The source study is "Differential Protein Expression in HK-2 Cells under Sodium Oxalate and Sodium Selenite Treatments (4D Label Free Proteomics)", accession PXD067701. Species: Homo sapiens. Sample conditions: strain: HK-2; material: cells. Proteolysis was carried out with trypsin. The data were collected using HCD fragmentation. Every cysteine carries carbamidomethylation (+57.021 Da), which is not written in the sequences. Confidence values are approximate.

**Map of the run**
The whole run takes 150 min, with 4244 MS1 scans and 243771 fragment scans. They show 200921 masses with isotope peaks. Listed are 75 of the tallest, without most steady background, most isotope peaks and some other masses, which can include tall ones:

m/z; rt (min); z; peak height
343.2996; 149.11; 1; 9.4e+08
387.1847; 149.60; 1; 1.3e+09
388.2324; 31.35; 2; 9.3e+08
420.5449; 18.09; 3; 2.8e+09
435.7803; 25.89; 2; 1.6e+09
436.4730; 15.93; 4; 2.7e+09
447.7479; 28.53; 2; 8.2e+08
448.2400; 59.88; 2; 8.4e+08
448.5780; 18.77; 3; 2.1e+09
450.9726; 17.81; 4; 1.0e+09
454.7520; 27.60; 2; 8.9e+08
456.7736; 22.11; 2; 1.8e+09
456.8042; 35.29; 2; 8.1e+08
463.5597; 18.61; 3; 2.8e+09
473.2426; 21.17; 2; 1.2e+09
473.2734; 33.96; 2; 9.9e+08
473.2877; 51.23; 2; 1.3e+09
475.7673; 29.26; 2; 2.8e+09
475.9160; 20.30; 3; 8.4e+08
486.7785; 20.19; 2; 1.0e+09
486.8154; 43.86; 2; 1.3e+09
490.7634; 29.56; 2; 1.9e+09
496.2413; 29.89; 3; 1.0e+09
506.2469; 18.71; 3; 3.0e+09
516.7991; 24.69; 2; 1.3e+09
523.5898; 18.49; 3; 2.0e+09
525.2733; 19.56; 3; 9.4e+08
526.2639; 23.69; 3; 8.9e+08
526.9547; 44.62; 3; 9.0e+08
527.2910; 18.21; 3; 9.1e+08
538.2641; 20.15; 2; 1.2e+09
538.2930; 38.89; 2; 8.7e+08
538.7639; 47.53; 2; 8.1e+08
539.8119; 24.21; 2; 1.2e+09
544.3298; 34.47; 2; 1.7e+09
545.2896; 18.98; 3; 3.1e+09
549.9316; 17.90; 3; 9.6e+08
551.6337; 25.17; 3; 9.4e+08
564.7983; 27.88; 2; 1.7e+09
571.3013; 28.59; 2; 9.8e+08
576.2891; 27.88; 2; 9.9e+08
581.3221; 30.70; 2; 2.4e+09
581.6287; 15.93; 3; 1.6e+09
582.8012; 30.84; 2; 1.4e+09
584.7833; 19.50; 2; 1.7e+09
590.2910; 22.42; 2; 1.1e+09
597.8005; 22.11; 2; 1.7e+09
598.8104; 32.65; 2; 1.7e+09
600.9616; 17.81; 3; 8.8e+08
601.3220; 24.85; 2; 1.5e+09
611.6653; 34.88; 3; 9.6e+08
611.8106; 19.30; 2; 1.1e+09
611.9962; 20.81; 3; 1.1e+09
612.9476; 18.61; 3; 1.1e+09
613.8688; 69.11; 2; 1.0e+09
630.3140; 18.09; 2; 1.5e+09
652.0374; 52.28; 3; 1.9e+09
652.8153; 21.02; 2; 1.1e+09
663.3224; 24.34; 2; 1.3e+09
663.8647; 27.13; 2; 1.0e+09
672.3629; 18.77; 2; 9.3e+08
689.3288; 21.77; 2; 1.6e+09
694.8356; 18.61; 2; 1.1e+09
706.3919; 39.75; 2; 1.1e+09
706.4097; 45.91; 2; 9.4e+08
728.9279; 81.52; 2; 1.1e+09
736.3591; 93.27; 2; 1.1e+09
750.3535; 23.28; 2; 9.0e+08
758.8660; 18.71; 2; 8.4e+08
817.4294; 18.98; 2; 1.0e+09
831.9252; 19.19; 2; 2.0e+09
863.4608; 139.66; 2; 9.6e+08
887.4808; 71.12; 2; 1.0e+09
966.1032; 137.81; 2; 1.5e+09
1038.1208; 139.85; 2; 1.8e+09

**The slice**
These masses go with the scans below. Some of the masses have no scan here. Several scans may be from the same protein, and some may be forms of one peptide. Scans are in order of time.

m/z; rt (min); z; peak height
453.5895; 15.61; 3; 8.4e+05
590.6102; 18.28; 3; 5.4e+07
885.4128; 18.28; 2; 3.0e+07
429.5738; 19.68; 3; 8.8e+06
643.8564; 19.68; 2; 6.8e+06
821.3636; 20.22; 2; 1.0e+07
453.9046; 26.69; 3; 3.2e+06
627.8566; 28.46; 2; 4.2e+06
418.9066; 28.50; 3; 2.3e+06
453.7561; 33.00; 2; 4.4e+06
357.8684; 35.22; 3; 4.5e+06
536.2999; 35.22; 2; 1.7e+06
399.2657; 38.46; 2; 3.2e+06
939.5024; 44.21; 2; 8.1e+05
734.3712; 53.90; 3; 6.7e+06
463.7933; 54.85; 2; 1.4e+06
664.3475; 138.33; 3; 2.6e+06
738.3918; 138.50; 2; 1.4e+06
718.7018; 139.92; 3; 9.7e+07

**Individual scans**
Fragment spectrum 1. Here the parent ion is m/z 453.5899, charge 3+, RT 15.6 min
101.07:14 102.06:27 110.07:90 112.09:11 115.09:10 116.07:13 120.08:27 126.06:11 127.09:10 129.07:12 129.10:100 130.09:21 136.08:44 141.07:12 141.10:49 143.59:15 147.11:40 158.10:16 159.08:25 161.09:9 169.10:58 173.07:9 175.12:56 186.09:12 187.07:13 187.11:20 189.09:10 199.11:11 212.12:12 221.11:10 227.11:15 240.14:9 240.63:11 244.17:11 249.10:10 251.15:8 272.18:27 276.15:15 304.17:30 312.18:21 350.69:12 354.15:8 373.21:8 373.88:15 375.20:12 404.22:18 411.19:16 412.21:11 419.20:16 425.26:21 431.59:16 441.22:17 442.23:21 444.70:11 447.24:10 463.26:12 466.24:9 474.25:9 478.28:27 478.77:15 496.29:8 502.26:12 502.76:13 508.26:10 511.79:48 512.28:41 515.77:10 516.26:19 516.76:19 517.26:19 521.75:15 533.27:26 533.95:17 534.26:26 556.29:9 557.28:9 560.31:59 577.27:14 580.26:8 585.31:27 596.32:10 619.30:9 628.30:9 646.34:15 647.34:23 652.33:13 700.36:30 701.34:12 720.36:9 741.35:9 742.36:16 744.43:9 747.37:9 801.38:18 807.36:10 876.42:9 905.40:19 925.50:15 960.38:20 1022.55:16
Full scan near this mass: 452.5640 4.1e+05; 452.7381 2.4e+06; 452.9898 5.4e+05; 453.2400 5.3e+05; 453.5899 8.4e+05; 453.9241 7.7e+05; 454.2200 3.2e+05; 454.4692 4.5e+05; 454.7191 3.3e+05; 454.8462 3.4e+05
Peptide candidates:
1. APAPPPKPETPEK (0.99)
Fragment matches:
y1: 147.11
y2: 276.15
y3: 373.21
y3²⁺: 187.11
y4: 474.25
y6: 700.36
y6²⁺: 350.69
y8: 925.50
y8²⁺: 463.26
y9: 1022.55
y9²⁺: 511.79
y10²⁺: 560.31
y10³⁺: 373.88
b2: 169.10
b3: 240.14
y1-H2O: 129.10
y1-NH3: 130.09
a2: 141.10
immonium E: 102.06

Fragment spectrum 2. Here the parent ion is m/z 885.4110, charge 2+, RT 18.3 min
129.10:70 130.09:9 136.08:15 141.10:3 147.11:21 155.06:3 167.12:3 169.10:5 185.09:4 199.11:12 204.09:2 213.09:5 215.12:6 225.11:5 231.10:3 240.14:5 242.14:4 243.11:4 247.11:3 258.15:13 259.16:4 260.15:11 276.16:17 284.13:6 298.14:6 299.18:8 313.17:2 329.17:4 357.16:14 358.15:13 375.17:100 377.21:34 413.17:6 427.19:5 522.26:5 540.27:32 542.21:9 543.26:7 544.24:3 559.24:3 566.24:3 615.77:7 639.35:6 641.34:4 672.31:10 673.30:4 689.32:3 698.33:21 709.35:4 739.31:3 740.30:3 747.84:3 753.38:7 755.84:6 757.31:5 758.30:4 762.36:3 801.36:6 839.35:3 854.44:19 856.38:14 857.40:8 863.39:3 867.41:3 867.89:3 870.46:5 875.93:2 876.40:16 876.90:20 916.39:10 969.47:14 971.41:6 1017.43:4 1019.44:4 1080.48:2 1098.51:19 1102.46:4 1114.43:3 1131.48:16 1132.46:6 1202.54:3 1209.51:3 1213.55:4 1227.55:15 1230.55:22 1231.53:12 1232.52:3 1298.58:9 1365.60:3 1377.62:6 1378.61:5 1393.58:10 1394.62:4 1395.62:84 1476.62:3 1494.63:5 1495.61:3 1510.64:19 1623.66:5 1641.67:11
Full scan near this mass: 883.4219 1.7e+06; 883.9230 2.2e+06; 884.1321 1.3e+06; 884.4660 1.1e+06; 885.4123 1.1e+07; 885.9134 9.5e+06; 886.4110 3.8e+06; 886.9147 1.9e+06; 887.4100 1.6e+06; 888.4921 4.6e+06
Peptide candidates:
1. KMDPAEEDTNVYTEK (0.99)
Fragment matches:
y1: 147.11
y2: 276.16
y3: 377.21
y4: 540.27
y5: 639.35
y6: 753.38
y7: 854.44
y8: 969.47
y9: 1098.51
y10: 1227.55
y11: 1298.58
y12: 1395.62
y12²⁺: 698.33
y13²⁺: 755.84
b2: 260.15
b3: 375.17
b5: 543.26
b6: 672.31
b7: 801.36
b8: 916.39
b9: 1017.43
b10: 1131.48
b10²⁺: 566.24
b11: 1230.55
b11²⁺: 615.77
b13²⁺: 747.84
y1-H2O: 129.10
y1-NH3: 130.09
y2-H2O: 258.15
y4-H2O: 522.26
y9-H2O: 1080.48
y12-H2O: 1377.62
y12-NH3: 1378.61
y12-H2O²⁺: 689.32
b2-H2O: 242.14
b3-H2O: 357.16
b3-NH3: 358.15
b10-NH3: 1114.43
b13-H2O: 1476.62
b13-NH3²⁺: 739.31
precursor-H2O²⁺: 876.40
precursor-NH3²⁺: 876.90
internal-PA-CO: 141.10
internal-PA: 169.10
internal-DP-CO: 185.09
internal-DP: 213.09
internal-TE: 231.10
internal-DPA: 284.13
internal-PAE: 298.14
internal-PAEE: 427.19
internal-PAEED: 542.21
immonium Y: 136.08

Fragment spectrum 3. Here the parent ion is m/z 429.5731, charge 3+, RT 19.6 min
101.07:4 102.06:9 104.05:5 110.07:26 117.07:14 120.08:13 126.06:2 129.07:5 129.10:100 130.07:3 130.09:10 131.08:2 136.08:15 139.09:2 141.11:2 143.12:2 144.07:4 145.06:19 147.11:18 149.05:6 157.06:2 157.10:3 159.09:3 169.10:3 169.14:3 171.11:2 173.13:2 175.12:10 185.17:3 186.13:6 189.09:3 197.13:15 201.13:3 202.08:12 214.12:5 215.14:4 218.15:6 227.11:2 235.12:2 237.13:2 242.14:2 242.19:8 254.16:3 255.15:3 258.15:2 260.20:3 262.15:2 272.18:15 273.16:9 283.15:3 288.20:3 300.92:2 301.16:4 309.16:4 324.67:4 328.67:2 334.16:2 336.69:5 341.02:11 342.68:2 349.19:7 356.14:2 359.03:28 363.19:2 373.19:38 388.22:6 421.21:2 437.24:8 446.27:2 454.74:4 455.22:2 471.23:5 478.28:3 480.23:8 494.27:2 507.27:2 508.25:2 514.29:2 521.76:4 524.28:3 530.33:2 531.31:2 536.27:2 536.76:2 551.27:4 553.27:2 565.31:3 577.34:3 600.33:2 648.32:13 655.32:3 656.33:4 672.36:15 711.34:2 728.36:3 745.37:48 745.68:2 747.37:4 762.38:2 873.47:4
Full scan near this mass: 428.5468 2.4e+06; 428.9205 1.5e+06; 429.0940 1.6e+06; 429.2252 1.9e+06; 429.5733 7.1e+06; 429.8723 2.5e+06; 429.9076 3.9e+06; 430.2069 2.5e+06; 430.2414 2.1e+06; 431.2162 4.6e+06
Peptide candidates:
1. SGGVIKPPAMSSR (0.99)
Fragment matches:
y1: 175.12
y2: 262.15
y3: 349.19
y4: 480.23
y5: 551.27
y6: 648.32
y6²⁺: 324.67
y7: 745.37
y7²⁺: 373.19
y8: 873.47
y8²⁺: 437.24
y12²⁺: 600.33
b2: 145.06
b3: 202.08
b4: 301.16
y7-NH3: 728.36
b4-H2O: 283.15
a2: 117.07
a4: 273.16
internal-GGV: 214.12
immonium M: 104.05

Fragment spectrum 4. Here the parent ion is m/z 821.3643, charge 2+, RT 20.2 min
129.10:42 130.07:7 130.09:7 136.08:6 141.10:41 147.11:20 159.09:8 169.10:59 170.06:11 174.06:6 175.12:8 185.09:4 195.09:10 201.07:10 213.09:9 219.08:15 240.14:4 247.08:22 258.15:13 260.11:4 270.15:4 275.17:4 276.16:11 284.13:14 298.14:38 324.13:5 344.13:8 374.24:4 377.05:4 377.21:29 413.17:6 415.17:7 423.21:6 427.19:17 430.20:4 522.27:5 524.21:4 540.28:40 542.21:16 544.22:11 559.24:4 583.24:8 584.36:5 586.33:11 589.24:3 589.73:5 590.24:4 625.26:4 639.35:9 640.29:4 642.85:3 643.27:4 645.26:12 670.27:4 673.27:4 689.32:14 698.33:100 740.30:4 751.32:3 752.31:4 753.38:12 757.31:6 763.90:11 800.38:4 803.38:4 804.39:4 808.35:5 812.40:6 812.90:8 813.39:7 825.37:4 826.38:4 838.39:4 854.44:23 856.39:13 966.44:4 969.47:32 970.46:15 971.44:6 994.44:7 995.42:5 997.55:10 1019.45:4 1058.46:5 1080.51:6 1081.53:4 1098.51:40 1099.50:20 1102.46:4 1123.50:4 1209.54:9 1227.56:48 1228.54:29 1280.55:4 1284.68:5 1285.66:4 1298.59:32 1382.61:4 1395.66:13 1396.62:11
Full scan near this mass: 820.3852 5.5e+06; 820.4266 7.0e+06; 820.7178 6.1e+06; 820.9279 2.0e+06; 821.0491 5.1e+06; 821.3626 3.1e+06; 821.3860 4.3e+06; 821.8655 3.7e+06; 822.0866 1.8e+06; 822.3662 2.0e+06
Against scan 2, the neutral mass is about 128.09 Da lighter. Recurring here: scan 2's y5, y6, y7, y8, y9, y10, y11 and y12²⁺. Shifted by that mass: scan 2's b3 to 247.08 (b2 here), b5 to 415.17 (b4 here), b6 to 544.22 (b5 here), b7 to 673.27 (b6 here), b11 to 1102.46 (b10 here).
Peptide candidates:
1. MDPAEEDTNVYTEK (0.99)
Fragment matches:
y1: 147.11
y2: 276.16
y3: 377.21
y4: 540.28
y5: 639.35
y6: 753.38
y7: 854.44
y8: 969.47
y9: 1098.51
y10: 1227.56
y11: 1298.59
y12: 1395.66
y12²⁺: 698.33
b2: 247.08
b3: 344.13
b4: 415.17
b5: 544.22
b6: 673.27
b10: 1102.46
y1-H2O: 129.10
y1-NH3: 130.09
y2-H2O: 258.15
y4-H2O: 522.27
y9-H2O: 1080.51
y10-H2O: 1209.54
y12-H2O²⁺: 689.32
a2: 219.08
internal-PA-CO: 141.10
internal-PA: 169.10
internal-DP-CO: 185.09
internal-DP: 213.09
internal-DPA: 284.13
internal-PAE: 298.14
internal-PAEE: 427.19
internal-DTNV: 430.20
internal-PAEEDT: 643.27
immonium Y: 136.08

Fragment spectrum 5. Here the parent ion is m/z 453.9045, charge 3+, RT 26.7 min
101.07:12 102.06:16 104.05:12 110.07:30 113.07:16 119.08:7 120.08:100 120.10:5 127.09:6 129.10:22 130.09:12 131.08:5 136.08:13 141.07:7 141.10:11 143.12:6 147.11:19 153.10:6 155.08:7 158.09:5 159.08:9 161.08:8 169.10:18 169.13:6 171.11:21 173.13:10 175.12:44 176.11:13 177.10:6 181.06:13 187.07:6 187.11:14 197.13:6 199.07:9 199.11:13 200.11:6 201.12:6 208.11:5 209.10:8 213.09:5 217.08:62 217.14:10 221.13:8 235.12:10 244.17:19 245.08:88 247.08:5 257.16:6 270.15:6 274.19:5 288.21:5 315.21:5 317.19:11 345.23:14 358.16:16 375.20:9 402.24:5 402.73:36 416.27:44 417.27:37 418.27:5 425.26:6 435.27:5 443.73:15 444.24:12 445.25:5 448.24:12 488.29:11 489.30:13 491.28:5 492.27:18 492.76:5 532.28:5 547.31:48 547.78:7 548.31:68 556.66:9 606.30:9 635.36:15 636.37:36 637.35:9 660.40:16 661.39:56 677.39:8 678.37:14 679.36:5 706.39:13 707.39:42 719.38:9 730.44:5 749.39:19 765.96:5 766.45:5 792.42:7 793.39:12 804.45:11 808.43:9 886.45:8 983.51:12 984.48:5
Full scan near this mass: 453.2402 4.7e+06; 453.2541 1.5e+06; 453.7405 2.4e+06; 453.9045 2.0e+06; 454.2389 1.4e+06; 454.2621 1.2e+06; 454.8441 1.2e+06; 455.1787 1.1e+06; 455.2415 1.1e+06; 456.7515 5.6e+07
Peptide candidates:
1. FTQPHAQDFLR (0.55)
2. none of these (0.45)
Fragment matches:
y1: 175.12
y2: 288.21
y3: 435.27
y6: 749.39
y6²⁺: 375.20
y7: 886.45
y7²⁺: 443.73
y8: 983.51
y8²⁺: 492.27
y1-NH3: 158.09
y9-NH3²⁺: 547.78
a2: 221.13
immonium Q: 101.07
immonium H: 110.07
immonium F: 120.08

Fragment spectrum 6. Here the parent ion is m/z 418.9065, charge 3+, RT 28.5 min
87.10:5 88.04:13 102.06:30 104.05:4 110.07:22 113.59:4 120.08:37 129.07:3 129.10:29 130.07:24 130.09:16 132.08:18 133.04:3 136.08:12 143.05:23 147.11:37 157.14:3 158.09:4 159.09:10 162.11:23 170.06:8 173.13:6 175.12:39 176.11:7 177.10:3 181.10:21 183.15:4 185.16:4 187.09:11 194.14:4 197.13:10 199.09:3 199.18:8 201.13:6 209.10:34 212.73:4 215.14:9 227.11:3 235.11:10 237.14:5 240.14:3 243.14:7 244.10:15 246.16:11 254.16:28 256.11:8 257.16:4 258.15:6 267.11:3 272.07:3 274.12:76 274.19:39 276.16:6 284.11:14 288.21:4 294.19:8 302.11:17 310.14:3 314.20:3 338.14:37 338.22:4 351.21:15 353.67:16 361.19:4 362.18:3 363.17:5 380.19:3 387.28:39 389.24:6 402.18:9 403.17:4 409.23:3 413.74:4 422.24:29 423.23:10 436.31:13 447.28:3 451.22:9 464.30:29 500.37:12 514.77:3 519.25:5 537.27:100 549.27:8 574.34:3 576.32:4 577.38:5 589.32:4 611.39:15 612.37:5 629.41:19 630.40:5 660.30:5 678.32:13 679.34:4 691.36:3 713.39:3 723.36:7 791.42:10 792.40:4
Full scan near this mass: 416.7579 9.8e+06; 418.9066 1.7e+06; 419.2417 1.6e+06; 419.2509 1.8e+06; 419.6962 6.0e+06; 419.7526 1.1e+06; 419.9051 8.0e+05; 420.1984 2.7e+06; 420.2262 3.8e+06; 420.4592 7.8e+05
Peptide candidates:
1. RPPILECLEK (0.99)
Fragment matches:
y1: 147.11
y2: 276.16
y3: 389.24
y4: 549.27
y5: 678.32
b2: 254.16
b3: 351.21
b3²⁺: 176.11
b4: 464.30
b5: 577.38
y1-H2O: 129.10
y1-NH3: 130.09
y2-H2O: 258.15
y2-NH3²⁺: 130.07
y5-H2O: 660.30
b2-NH3: 237.14
b4-NH3: 447.28
a4: 436.31
immonium E: 102.06
immonium C(cam): 133.04

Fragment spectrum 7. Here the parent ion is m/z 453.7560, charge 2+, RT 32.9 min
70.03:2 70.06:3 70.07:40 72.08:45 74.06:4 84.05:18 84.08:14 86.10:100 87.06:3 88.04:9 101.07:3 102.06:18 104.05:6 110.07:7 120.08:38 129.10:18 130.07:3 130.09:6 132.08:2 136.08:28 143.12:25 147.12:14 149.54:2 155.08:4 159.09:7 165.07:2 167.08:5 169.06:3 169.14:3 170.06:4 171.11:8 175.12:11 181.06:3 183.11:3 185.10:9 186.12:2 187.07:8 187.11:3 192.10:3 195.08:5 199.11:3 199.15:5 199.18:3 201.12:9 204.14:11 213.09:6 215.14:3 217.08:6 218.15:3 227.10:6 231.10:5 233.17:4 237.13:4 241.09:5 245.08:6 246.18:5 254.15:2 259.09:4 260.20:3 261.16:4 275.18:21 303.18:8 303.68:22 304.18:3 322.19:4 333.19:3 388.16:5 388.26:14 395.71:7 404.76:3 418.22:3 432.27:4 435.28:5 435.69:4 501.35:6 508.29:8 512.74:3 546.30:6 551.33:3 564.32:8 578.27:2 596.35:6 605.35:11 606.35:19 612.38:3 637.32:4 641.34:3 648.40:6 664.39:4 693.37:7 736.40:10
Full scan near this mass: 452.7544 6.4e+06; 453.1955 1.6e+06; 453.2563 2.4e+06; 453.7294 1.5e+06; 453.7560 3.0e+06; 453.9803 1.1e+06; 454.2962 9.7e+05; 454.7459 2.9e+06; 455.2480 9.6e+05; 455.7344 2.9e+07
Peptide candidates:
1. EEFLIAGK (0.90)
Fragment matches:
y1: 147.12
y2: 204.14
y3: 275.18
y4: 388.26
y5: 501.35
b2: 259.09
y1-H2O: 129.10
y1-NH3: 130.09
y2-H2O: 186.12
y2-NH3: 187.11
b2-H2O: 241.09
b3-H2O: 388.16
a1: 102.06
a2: 231.10
immonium E-H2O: 84.05
immonium K-NH3: 84.08
immonium L/I: 86.10
immonium F: 120.08

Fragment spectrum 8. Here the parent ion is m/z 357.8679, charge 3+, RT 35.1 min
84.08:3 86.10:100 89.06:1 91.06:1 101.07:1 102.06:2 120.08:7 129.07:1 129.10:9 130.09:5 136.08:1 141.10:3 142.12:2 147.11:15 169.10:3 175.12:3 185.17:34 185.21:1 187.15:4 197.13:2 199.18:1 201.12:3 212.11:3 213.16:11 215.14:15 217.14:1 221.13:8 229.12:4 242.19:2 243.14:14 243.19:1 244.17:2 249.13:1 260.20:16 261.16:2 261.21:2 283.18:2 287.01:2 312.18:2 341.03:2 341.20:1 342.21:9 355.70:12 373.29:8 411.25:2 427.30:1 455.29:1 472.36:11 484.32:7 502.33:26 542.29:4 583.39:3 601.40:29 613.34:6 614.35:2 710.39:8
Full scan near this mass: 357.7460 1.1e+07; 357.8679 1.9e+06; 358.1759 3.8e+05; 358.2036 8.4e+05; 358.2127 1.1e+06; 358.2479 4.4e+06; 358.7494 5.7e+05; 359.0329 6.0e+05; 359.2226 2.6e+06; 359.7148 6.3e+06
Peptide candidates:
1. ITFPAMVHR (0.99)
Fragment matches:
y1: 175.12
y2: 312.18
y3: 411.25
y4: 542.29
y5: 613.34
y6: 710.39
y6²⁺: 355.70
b2: 215.14
b2-H2O: 197.13
a2: 187.15
immonium L/I: 86.10
immonium F: 120.08

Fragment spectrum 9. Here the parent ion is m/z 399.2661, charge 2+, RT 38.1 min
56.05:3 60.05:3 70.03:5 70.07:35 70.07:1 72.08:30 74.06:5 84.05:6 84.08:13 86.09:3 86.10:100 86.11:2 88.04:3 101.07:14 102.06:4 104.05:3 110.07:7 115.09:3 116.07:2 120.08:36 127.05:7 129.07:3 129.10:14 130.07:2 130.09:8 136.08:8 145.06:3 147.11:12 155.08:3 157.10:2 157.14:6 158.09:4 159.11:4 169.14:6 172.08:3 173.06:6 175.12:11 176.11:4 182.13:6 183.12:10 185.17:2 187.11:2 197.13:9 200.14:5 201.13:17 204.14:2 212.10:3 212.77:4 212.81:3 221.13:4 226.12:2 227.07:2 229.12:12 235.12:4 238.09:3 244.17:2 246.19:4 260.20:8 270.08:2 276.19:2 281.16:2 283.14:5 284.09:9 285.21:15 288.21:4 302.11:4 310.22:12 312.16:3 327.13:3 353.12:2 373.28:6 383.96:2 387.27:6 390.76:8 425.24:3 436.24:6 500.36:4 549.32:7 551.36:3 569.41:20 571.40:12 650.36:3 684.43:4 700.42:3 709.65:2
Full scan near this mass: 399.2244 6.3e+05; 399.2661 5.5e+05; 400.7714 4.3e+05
Peptide candidates:
1. IDPVLLK (0.90)
Fragment matches:
y1: 147.11
y2: 260.20
y3: 373.28
y5: 569.41
y5²⁺: 285.21
y6: 684.43
b2: 229.12
b4: 425.24
y1-H2O: 129.10
y1-NH3: 130.09
a2: 201.13
internal-PVL: 310.22
internal-DPV: 312.16
immonium P: 70.07
immonium V: 72.08
immonium K-NH3: 84.08
immonium L/I: 86.10
immonium D: 88.04

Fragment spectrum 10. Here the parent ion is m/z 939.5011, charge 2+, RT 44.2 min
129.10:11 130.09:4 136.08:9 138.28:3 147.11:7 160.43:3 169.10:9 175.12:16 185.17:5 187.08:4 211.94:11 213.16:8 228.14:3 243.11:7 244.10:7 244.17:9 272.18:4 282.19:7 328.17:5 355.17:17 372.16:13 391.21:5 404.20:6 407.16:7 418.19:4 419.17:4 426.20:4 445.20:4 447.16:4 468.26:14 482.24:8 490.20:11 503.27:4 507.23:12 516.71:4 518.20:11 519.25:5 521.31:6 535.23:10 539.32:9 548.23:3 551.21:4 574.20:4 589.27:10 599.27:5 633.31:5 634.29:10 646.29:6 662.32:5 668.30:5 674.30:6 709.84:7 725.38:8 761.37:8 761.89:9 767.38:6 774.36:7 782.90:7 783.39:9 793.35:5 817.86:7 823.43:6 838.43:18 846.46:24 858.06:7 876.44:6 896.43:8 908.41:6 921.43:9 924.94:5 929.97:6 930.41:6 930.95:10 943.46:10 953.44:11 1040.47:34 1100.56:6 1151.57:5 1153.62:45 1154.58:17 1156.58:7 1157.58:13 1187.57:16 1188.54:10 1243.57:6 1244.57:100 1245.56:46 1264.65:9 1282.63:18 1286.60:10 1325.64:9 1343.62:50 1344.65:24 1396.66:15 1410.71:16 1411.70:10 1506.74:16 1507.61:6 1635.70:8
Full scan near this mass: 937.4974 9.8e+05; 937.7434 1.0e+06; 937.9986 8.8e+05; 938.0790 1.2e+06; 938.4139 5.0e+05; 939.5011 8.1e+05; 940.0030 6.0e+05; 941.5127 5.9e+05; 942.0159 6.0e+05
Peptide candidates:
1. ADPAIKEPLPVEDVCPK (0.90)
Fragment matches:
y1: 147.11
y2: 244.17
y3: 404.20
y4: 503.27
y8: 943.46
y11: 1282.63
y12: 1410.71
y15²⁺: 846.46
b4: 355.17
b7: 725.38
b9²⁺: 468.26
y1-NH3: 130.09
y11-H2O: 1264.65
y11-NH3²⁺: 633.31

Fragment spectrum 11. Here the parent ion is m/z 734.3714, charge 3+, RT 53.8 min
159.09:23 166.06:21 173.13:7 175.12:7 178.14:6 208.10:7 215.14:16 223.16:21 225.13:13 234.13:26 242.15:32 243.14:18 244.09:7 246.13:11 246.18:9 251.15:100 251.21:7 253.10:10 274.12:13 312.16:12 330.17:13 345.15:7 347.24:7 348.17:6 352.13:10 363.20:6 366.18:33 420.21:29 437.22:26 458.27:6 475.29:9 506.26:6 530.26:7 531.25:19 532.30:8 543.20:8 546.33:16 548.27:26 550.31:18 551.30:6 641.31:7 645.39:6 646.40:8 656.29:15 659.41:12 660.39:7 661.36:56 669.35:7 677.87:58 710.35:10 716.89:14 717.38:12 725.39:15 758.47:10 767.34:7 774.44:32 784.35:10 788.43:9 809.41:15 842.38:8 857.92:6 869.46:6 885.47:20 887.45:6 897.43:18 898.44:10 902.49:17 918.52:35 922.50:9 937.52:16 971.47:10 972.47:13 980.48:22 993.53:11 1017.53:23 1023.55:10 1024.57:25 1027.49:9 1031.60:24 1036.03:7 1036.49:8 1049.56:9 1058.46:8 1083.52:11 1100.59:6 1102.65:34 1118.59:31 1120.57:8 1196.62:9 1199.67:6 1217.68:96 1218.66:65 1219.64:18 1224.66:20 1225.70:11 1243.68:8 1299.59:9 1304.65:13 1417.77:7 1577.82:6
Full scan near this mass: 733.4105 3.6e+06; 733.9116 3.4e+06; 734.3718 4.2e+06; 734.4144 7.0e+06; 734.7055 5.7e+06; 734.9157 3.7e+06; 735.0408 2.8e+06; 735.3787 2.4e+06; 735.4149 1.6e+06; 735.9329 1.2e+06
Peptide candidates:
1. LQSGTHCLWTDQLLQGSEK (0.99)
Fragment matches:
y3: 363.20
y4: 420.21
y5: 548.27
y6: 661.36
y7: 774.44
y8: 902.49
y9: 1017.53
y10: 1118.59
y11: 1304.65
y12: 1417.77
y14²⁺: 857.92
y17²⁺: 980.48
b2: 242.15
b7: 784.35
b8: 897.43
b9: 1083.52
b11: 1299.59
y5-H2O: 530.26
y5-NH3: 531.25
y8-NH3: 885.47
y10-H2O: 1100.59
y17-H2O²⁺: 971.47
b2-NH3: 225.13
b3-NH3: 312.16
immonium W: 159.09

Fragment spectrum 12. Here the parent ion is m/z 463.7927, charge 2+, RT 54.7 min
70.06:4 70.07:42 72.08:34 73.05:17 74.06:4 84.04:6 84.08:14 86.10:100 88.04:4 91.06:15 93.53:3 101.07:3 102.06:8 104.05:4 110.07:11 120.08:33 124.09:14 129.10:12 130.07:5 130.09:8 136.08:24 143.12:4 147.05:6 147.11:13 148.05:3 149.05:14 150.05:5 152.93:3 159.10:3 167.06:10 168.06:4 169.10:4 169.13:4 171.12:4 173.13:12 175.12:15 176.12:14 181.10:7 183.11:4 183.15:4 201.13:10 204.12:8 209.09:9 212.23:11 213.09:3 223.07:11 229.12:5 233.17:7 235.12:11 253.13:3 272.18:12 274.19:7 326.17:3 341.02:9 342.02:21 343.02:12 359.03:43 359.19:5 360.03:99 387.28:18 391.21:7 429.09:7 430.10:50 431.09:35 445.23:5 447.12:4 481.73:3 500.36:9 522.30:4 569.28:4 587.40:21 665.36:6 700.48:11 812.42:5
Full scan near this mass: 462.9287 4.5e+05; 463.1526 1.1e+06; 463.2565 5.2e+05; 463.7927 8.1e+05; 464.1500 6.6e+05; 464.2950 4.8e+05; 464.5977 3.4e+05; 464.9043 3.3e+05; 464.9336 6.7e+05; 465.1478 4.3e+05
Peptide candidates:
1. EPLSILVR (0.95)
Fragment matches:
y1: 175.12
y2: 274.19
y3: 387.28
y4: 500.36
y5: 587.40
y6: 700.48
b2-H2O: 209.09
b5-H2O: 522.30
a1: 102.06
immonium P: 70.07
immonium V: 72.08
immonium E-H2O: 84.04
immonium L/I: 86.10

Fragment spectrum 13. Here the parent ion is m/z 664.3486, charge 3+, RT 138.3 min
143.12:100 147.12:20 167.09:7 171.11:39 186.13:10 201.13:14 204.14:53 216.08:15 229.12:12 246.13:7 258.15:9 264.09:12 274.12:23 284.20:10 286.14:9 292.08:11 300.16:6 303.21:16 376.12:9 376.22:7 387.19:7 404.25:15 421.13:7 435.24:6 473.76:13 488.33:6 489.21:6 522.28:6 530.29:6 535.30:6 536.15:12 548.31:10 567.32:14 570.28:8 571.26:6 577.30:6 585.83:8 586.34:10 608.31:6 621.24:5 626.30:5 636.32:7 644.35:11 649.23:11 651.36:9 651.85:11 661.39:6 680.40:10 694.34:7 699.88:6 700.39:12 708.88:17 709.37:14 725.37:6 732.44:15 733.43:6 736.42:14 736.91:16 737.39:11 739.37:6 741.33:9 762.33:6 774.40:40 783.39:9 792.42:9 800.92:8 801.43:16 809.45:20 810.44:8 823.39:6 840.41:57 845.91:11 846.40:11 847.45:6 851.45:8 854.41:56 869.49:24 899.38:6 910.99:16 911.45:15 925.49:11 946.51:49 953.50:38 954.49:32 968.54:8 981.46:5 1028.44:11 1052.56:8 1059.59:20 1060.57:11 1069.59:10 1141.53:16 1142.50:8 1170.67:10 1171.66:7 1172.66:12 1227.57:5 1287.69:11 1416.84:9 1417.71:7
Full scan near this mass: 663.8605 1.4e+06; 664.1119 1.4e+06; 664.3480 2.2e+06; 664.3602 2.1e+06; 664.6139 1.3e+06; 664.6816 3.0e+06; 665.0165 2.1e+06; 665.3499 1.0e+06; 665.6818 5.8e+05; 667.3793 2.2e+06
Peptide candidates:
1. GIICMEDLIHEIYTVGK (0.99)
Fragment matches:
y1: 147.12
y2: 204.14
y3: 303.21
y4: 404.25
y5: 567.32
y6: 680.40
y7: 809.45
y8: 946.51
y8²⁺: 473.76
y9: 1059.59
y9²⁺: 530.29
y10: 1172.66
y11: 1287.69
y11²⁺: 644.35
y12²⁺: 708.88
y13²⁺: 774.40
y14²⁺: 854.41
b2: 171.11
b3: 284.20
y2-H2O: 186.13
y7-NH3: 792.42
y12-H2O²⁺: 699.88
y14-NH3²⁺: 845.91
a2: 143.12
internal-MED: 376.12
internal-CME: 421.13
internal-CMED: 536.15

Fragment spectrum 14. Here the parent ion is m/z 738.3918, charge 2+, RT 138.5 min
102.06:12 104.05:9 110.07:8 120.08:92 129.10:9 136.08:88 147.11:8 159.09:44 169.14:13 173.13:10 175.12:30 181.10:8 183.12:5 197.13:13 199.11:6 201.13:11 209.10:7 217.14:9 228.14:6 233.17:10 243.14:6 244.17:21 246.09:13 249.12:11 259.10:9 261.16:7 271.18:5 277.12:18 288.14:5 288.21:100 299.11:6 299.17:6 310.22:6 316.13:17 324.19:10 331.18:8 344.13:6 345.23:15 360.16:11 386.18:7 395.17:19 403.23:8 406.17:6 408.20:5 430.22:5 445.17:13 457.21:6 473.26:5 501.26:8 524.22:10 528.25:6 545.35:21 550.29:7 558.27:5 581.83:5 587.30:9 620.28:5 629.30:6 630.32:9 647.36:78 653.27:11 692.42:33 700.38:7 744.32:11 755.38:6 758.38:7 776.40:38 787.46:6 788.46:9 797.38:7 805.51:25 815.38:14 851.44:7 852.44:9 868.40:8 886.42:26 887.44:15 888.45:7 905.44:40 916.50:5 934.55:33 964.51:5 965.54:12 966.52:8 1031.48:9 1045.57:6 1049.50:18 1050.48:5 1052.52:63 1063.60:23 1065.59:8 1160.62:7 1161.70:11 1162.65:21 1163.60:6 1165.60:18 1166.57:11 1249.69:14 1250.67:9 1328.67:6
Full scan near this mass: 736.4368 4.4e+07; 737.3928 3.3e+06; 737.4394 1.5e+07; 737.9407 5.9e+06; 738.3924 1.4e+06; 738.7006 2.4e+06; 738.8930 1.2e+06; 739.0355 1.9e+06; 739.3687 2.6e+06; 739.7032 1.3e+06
Peptide candidates:
1. EPWEELFSIGLR (0.99)
Fragment matches:
y1: 175.12
y2: 288.21
y3: 345.23
y5: 545.35
y6: 692.42
y7: 805.51
y8: 934.55
y9: 1063.60
y2-NH3: 271.18
b2-H2O: 209.10
b3-H2O: 395.17
b4-H2O: 524.22
b5-H2O: 653.27
a1: 102.06
a2: 199.11
immonium F: 120.08
immonium W: 159.09

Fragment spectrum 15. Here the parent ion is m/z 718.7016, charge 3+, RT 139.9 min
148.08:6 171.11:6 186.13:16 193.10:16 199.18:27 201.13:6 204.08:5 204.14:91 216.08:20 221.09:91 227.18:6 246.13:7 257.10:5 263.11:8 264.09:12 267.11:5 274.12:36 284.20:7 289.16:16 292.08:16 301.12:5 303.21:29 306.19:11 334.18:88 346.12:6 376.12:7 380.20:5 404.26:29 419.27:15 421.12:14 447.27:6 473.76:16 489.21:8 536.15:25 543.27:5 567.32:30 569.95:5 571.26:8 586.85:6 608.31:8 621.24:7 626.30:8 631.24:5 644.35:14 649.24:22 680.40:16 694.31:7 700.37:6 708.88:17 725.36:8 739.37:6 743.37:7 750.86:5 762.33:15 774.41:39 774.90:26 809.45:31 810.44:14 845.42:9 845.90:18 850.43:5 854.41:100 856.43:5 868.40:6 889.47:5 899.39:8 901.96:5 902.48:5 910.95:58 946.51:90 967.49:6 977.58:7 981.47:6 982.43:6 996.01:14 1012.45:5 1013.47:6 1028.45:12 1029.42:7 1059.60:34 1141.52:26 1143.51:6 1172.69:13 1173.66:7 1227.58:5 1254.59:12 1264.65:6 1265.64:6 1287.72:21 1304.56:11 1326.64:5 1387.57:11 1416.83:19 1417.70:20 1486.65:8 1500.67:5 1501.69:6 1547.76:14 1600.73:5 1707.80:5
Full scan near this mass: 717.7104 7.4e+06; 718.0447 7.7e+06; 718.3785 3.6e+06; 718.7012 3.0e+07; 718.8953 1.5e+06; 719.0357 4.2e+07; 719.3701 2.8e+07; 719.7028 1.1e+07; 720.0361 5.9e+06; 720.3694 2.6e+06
Compared with scan 13, the neutral mass is about 163.06 Da heavier. Shared peaks include scan 13's y8, y8²⁺, y9, y11, y11²⁺, y12²⁺, y13²⁺ and y14²⁺. Shifted by that mass: scan 13's b2 to 334.18 (b3 here), b3 to 447.27 (b4 here).
Peptide candidates:
1. YGIICMEDLIHEIYTVGK (0.99)
Fragment matches:
y2: 204.14
y3: 303.21
y4: 404.26
y5: 567.32
y6: 680.40
y7: 809.45
y8: 946.51
y8²⁺: 473.76
y9: 1059.60
y10: 1172.69
y10²⁺: 586.85
y11: 1287.72
y11²⁺: 644.35
y12²⁺: 708.88
y13: 1547.76
y13²⁺: 774.41
y14: 1707.80
y14²⁺: 854.41
y15²⁺: 910.95
y16²⁺: 967.49
y17²⁺: 996.01
b2: 221.09
b3: 334.18
b4: 447.27
b8: 982.43
y2-H2O: 186.13
y12-NH3²⁺: 700.37
y14-H2O²⁺: 845.42
y14-NH3²⁺: 845.90
y15-H2O²⁺: 901.96
a2: 193.10
a3: 306.19
a4: 419.27
internal-GI: 171.11
internal-II-CO: 199.18
internal-TV: 201.13
internal-II: 227.18
internal-IC-CO: 246.13
internal-CM-CO: 264.09
internal-HE: 267.11
internal-IC: 274.12
internal-GII: 284.20
internal-CM: 292.08
internal-MED: 376.12
internal-CME: 421.12
internal-CMED: 536.15

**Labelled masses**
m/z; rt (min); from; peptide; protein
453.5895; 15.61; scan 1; APAPPPKPETPEK; PRR12
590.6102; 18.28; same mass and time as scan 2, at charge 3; KMDPAEEDTNVYTEK; SDC2
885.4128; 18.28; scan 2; KMDPAEEDTNVYTEK; SDC2
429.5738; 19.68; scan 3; SGGVIKPPAMSSR; TFB2M
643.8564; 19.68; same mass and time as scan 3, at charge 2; SGGVIKPPAMSSR; TFB2M
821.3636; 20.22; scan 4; MDPAEEDTNVYTEK; SDC2
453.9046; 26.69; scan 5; FTQPHAQDFLR (uncertain); ACSF3, if the peptide is right
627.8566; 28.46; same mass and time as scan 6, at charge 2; RPPILECLEK; RSF1
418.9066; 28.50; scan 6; RPPILECLEK; RSF1
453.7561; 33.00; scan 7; EEFLIAGK; TIMP1
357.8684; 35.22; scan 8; ITFPAMVHR; POLR1A
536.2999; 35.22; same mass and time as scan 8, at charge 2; ITFPAMVHR; POLR1A
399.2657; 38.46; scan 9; IDPVLLK; RSF1
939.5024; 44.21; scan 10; ADPAIKEPLPVEDVCPK; AKAP1
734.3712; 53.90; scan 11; LQSGTHCLWTDQLLQGSEK; TIMP1
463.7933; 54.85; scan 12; EPLSILVR; ISG15
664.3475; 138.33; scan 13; GIICMEDLIHEIYTVGK; RPL7
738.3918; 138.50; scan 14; EPWEELFSIGLR; STK11IP
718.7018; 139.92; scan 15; YGIICMEDLIHEIYTVGK; RPL7

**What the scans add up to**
- Scans 2 and 4: 2 peptides of Syndecan-2 (SDC2, P34741). These scans cover residues 120-134 of its 201 residues.
- Scans 6 and 9: 2 peptides of Remodeling and spacing factor 1 (RSF1, Q96T23). These scans cover residues 209-215 and 578-587 of its 1441 residues.
- Scans 7 and 11: 2 peptides of Metalloproteinase inhibitor 1 (TIMP1, P01033). These scans cover residues 104-111 and 162-180 of its 207 residues.
- Scans 13 and 15: 2 peptides of Large ribosomal subunit protein uL30 (RPL7, P18124). These scans cover residues 182-199 of its 248 residues.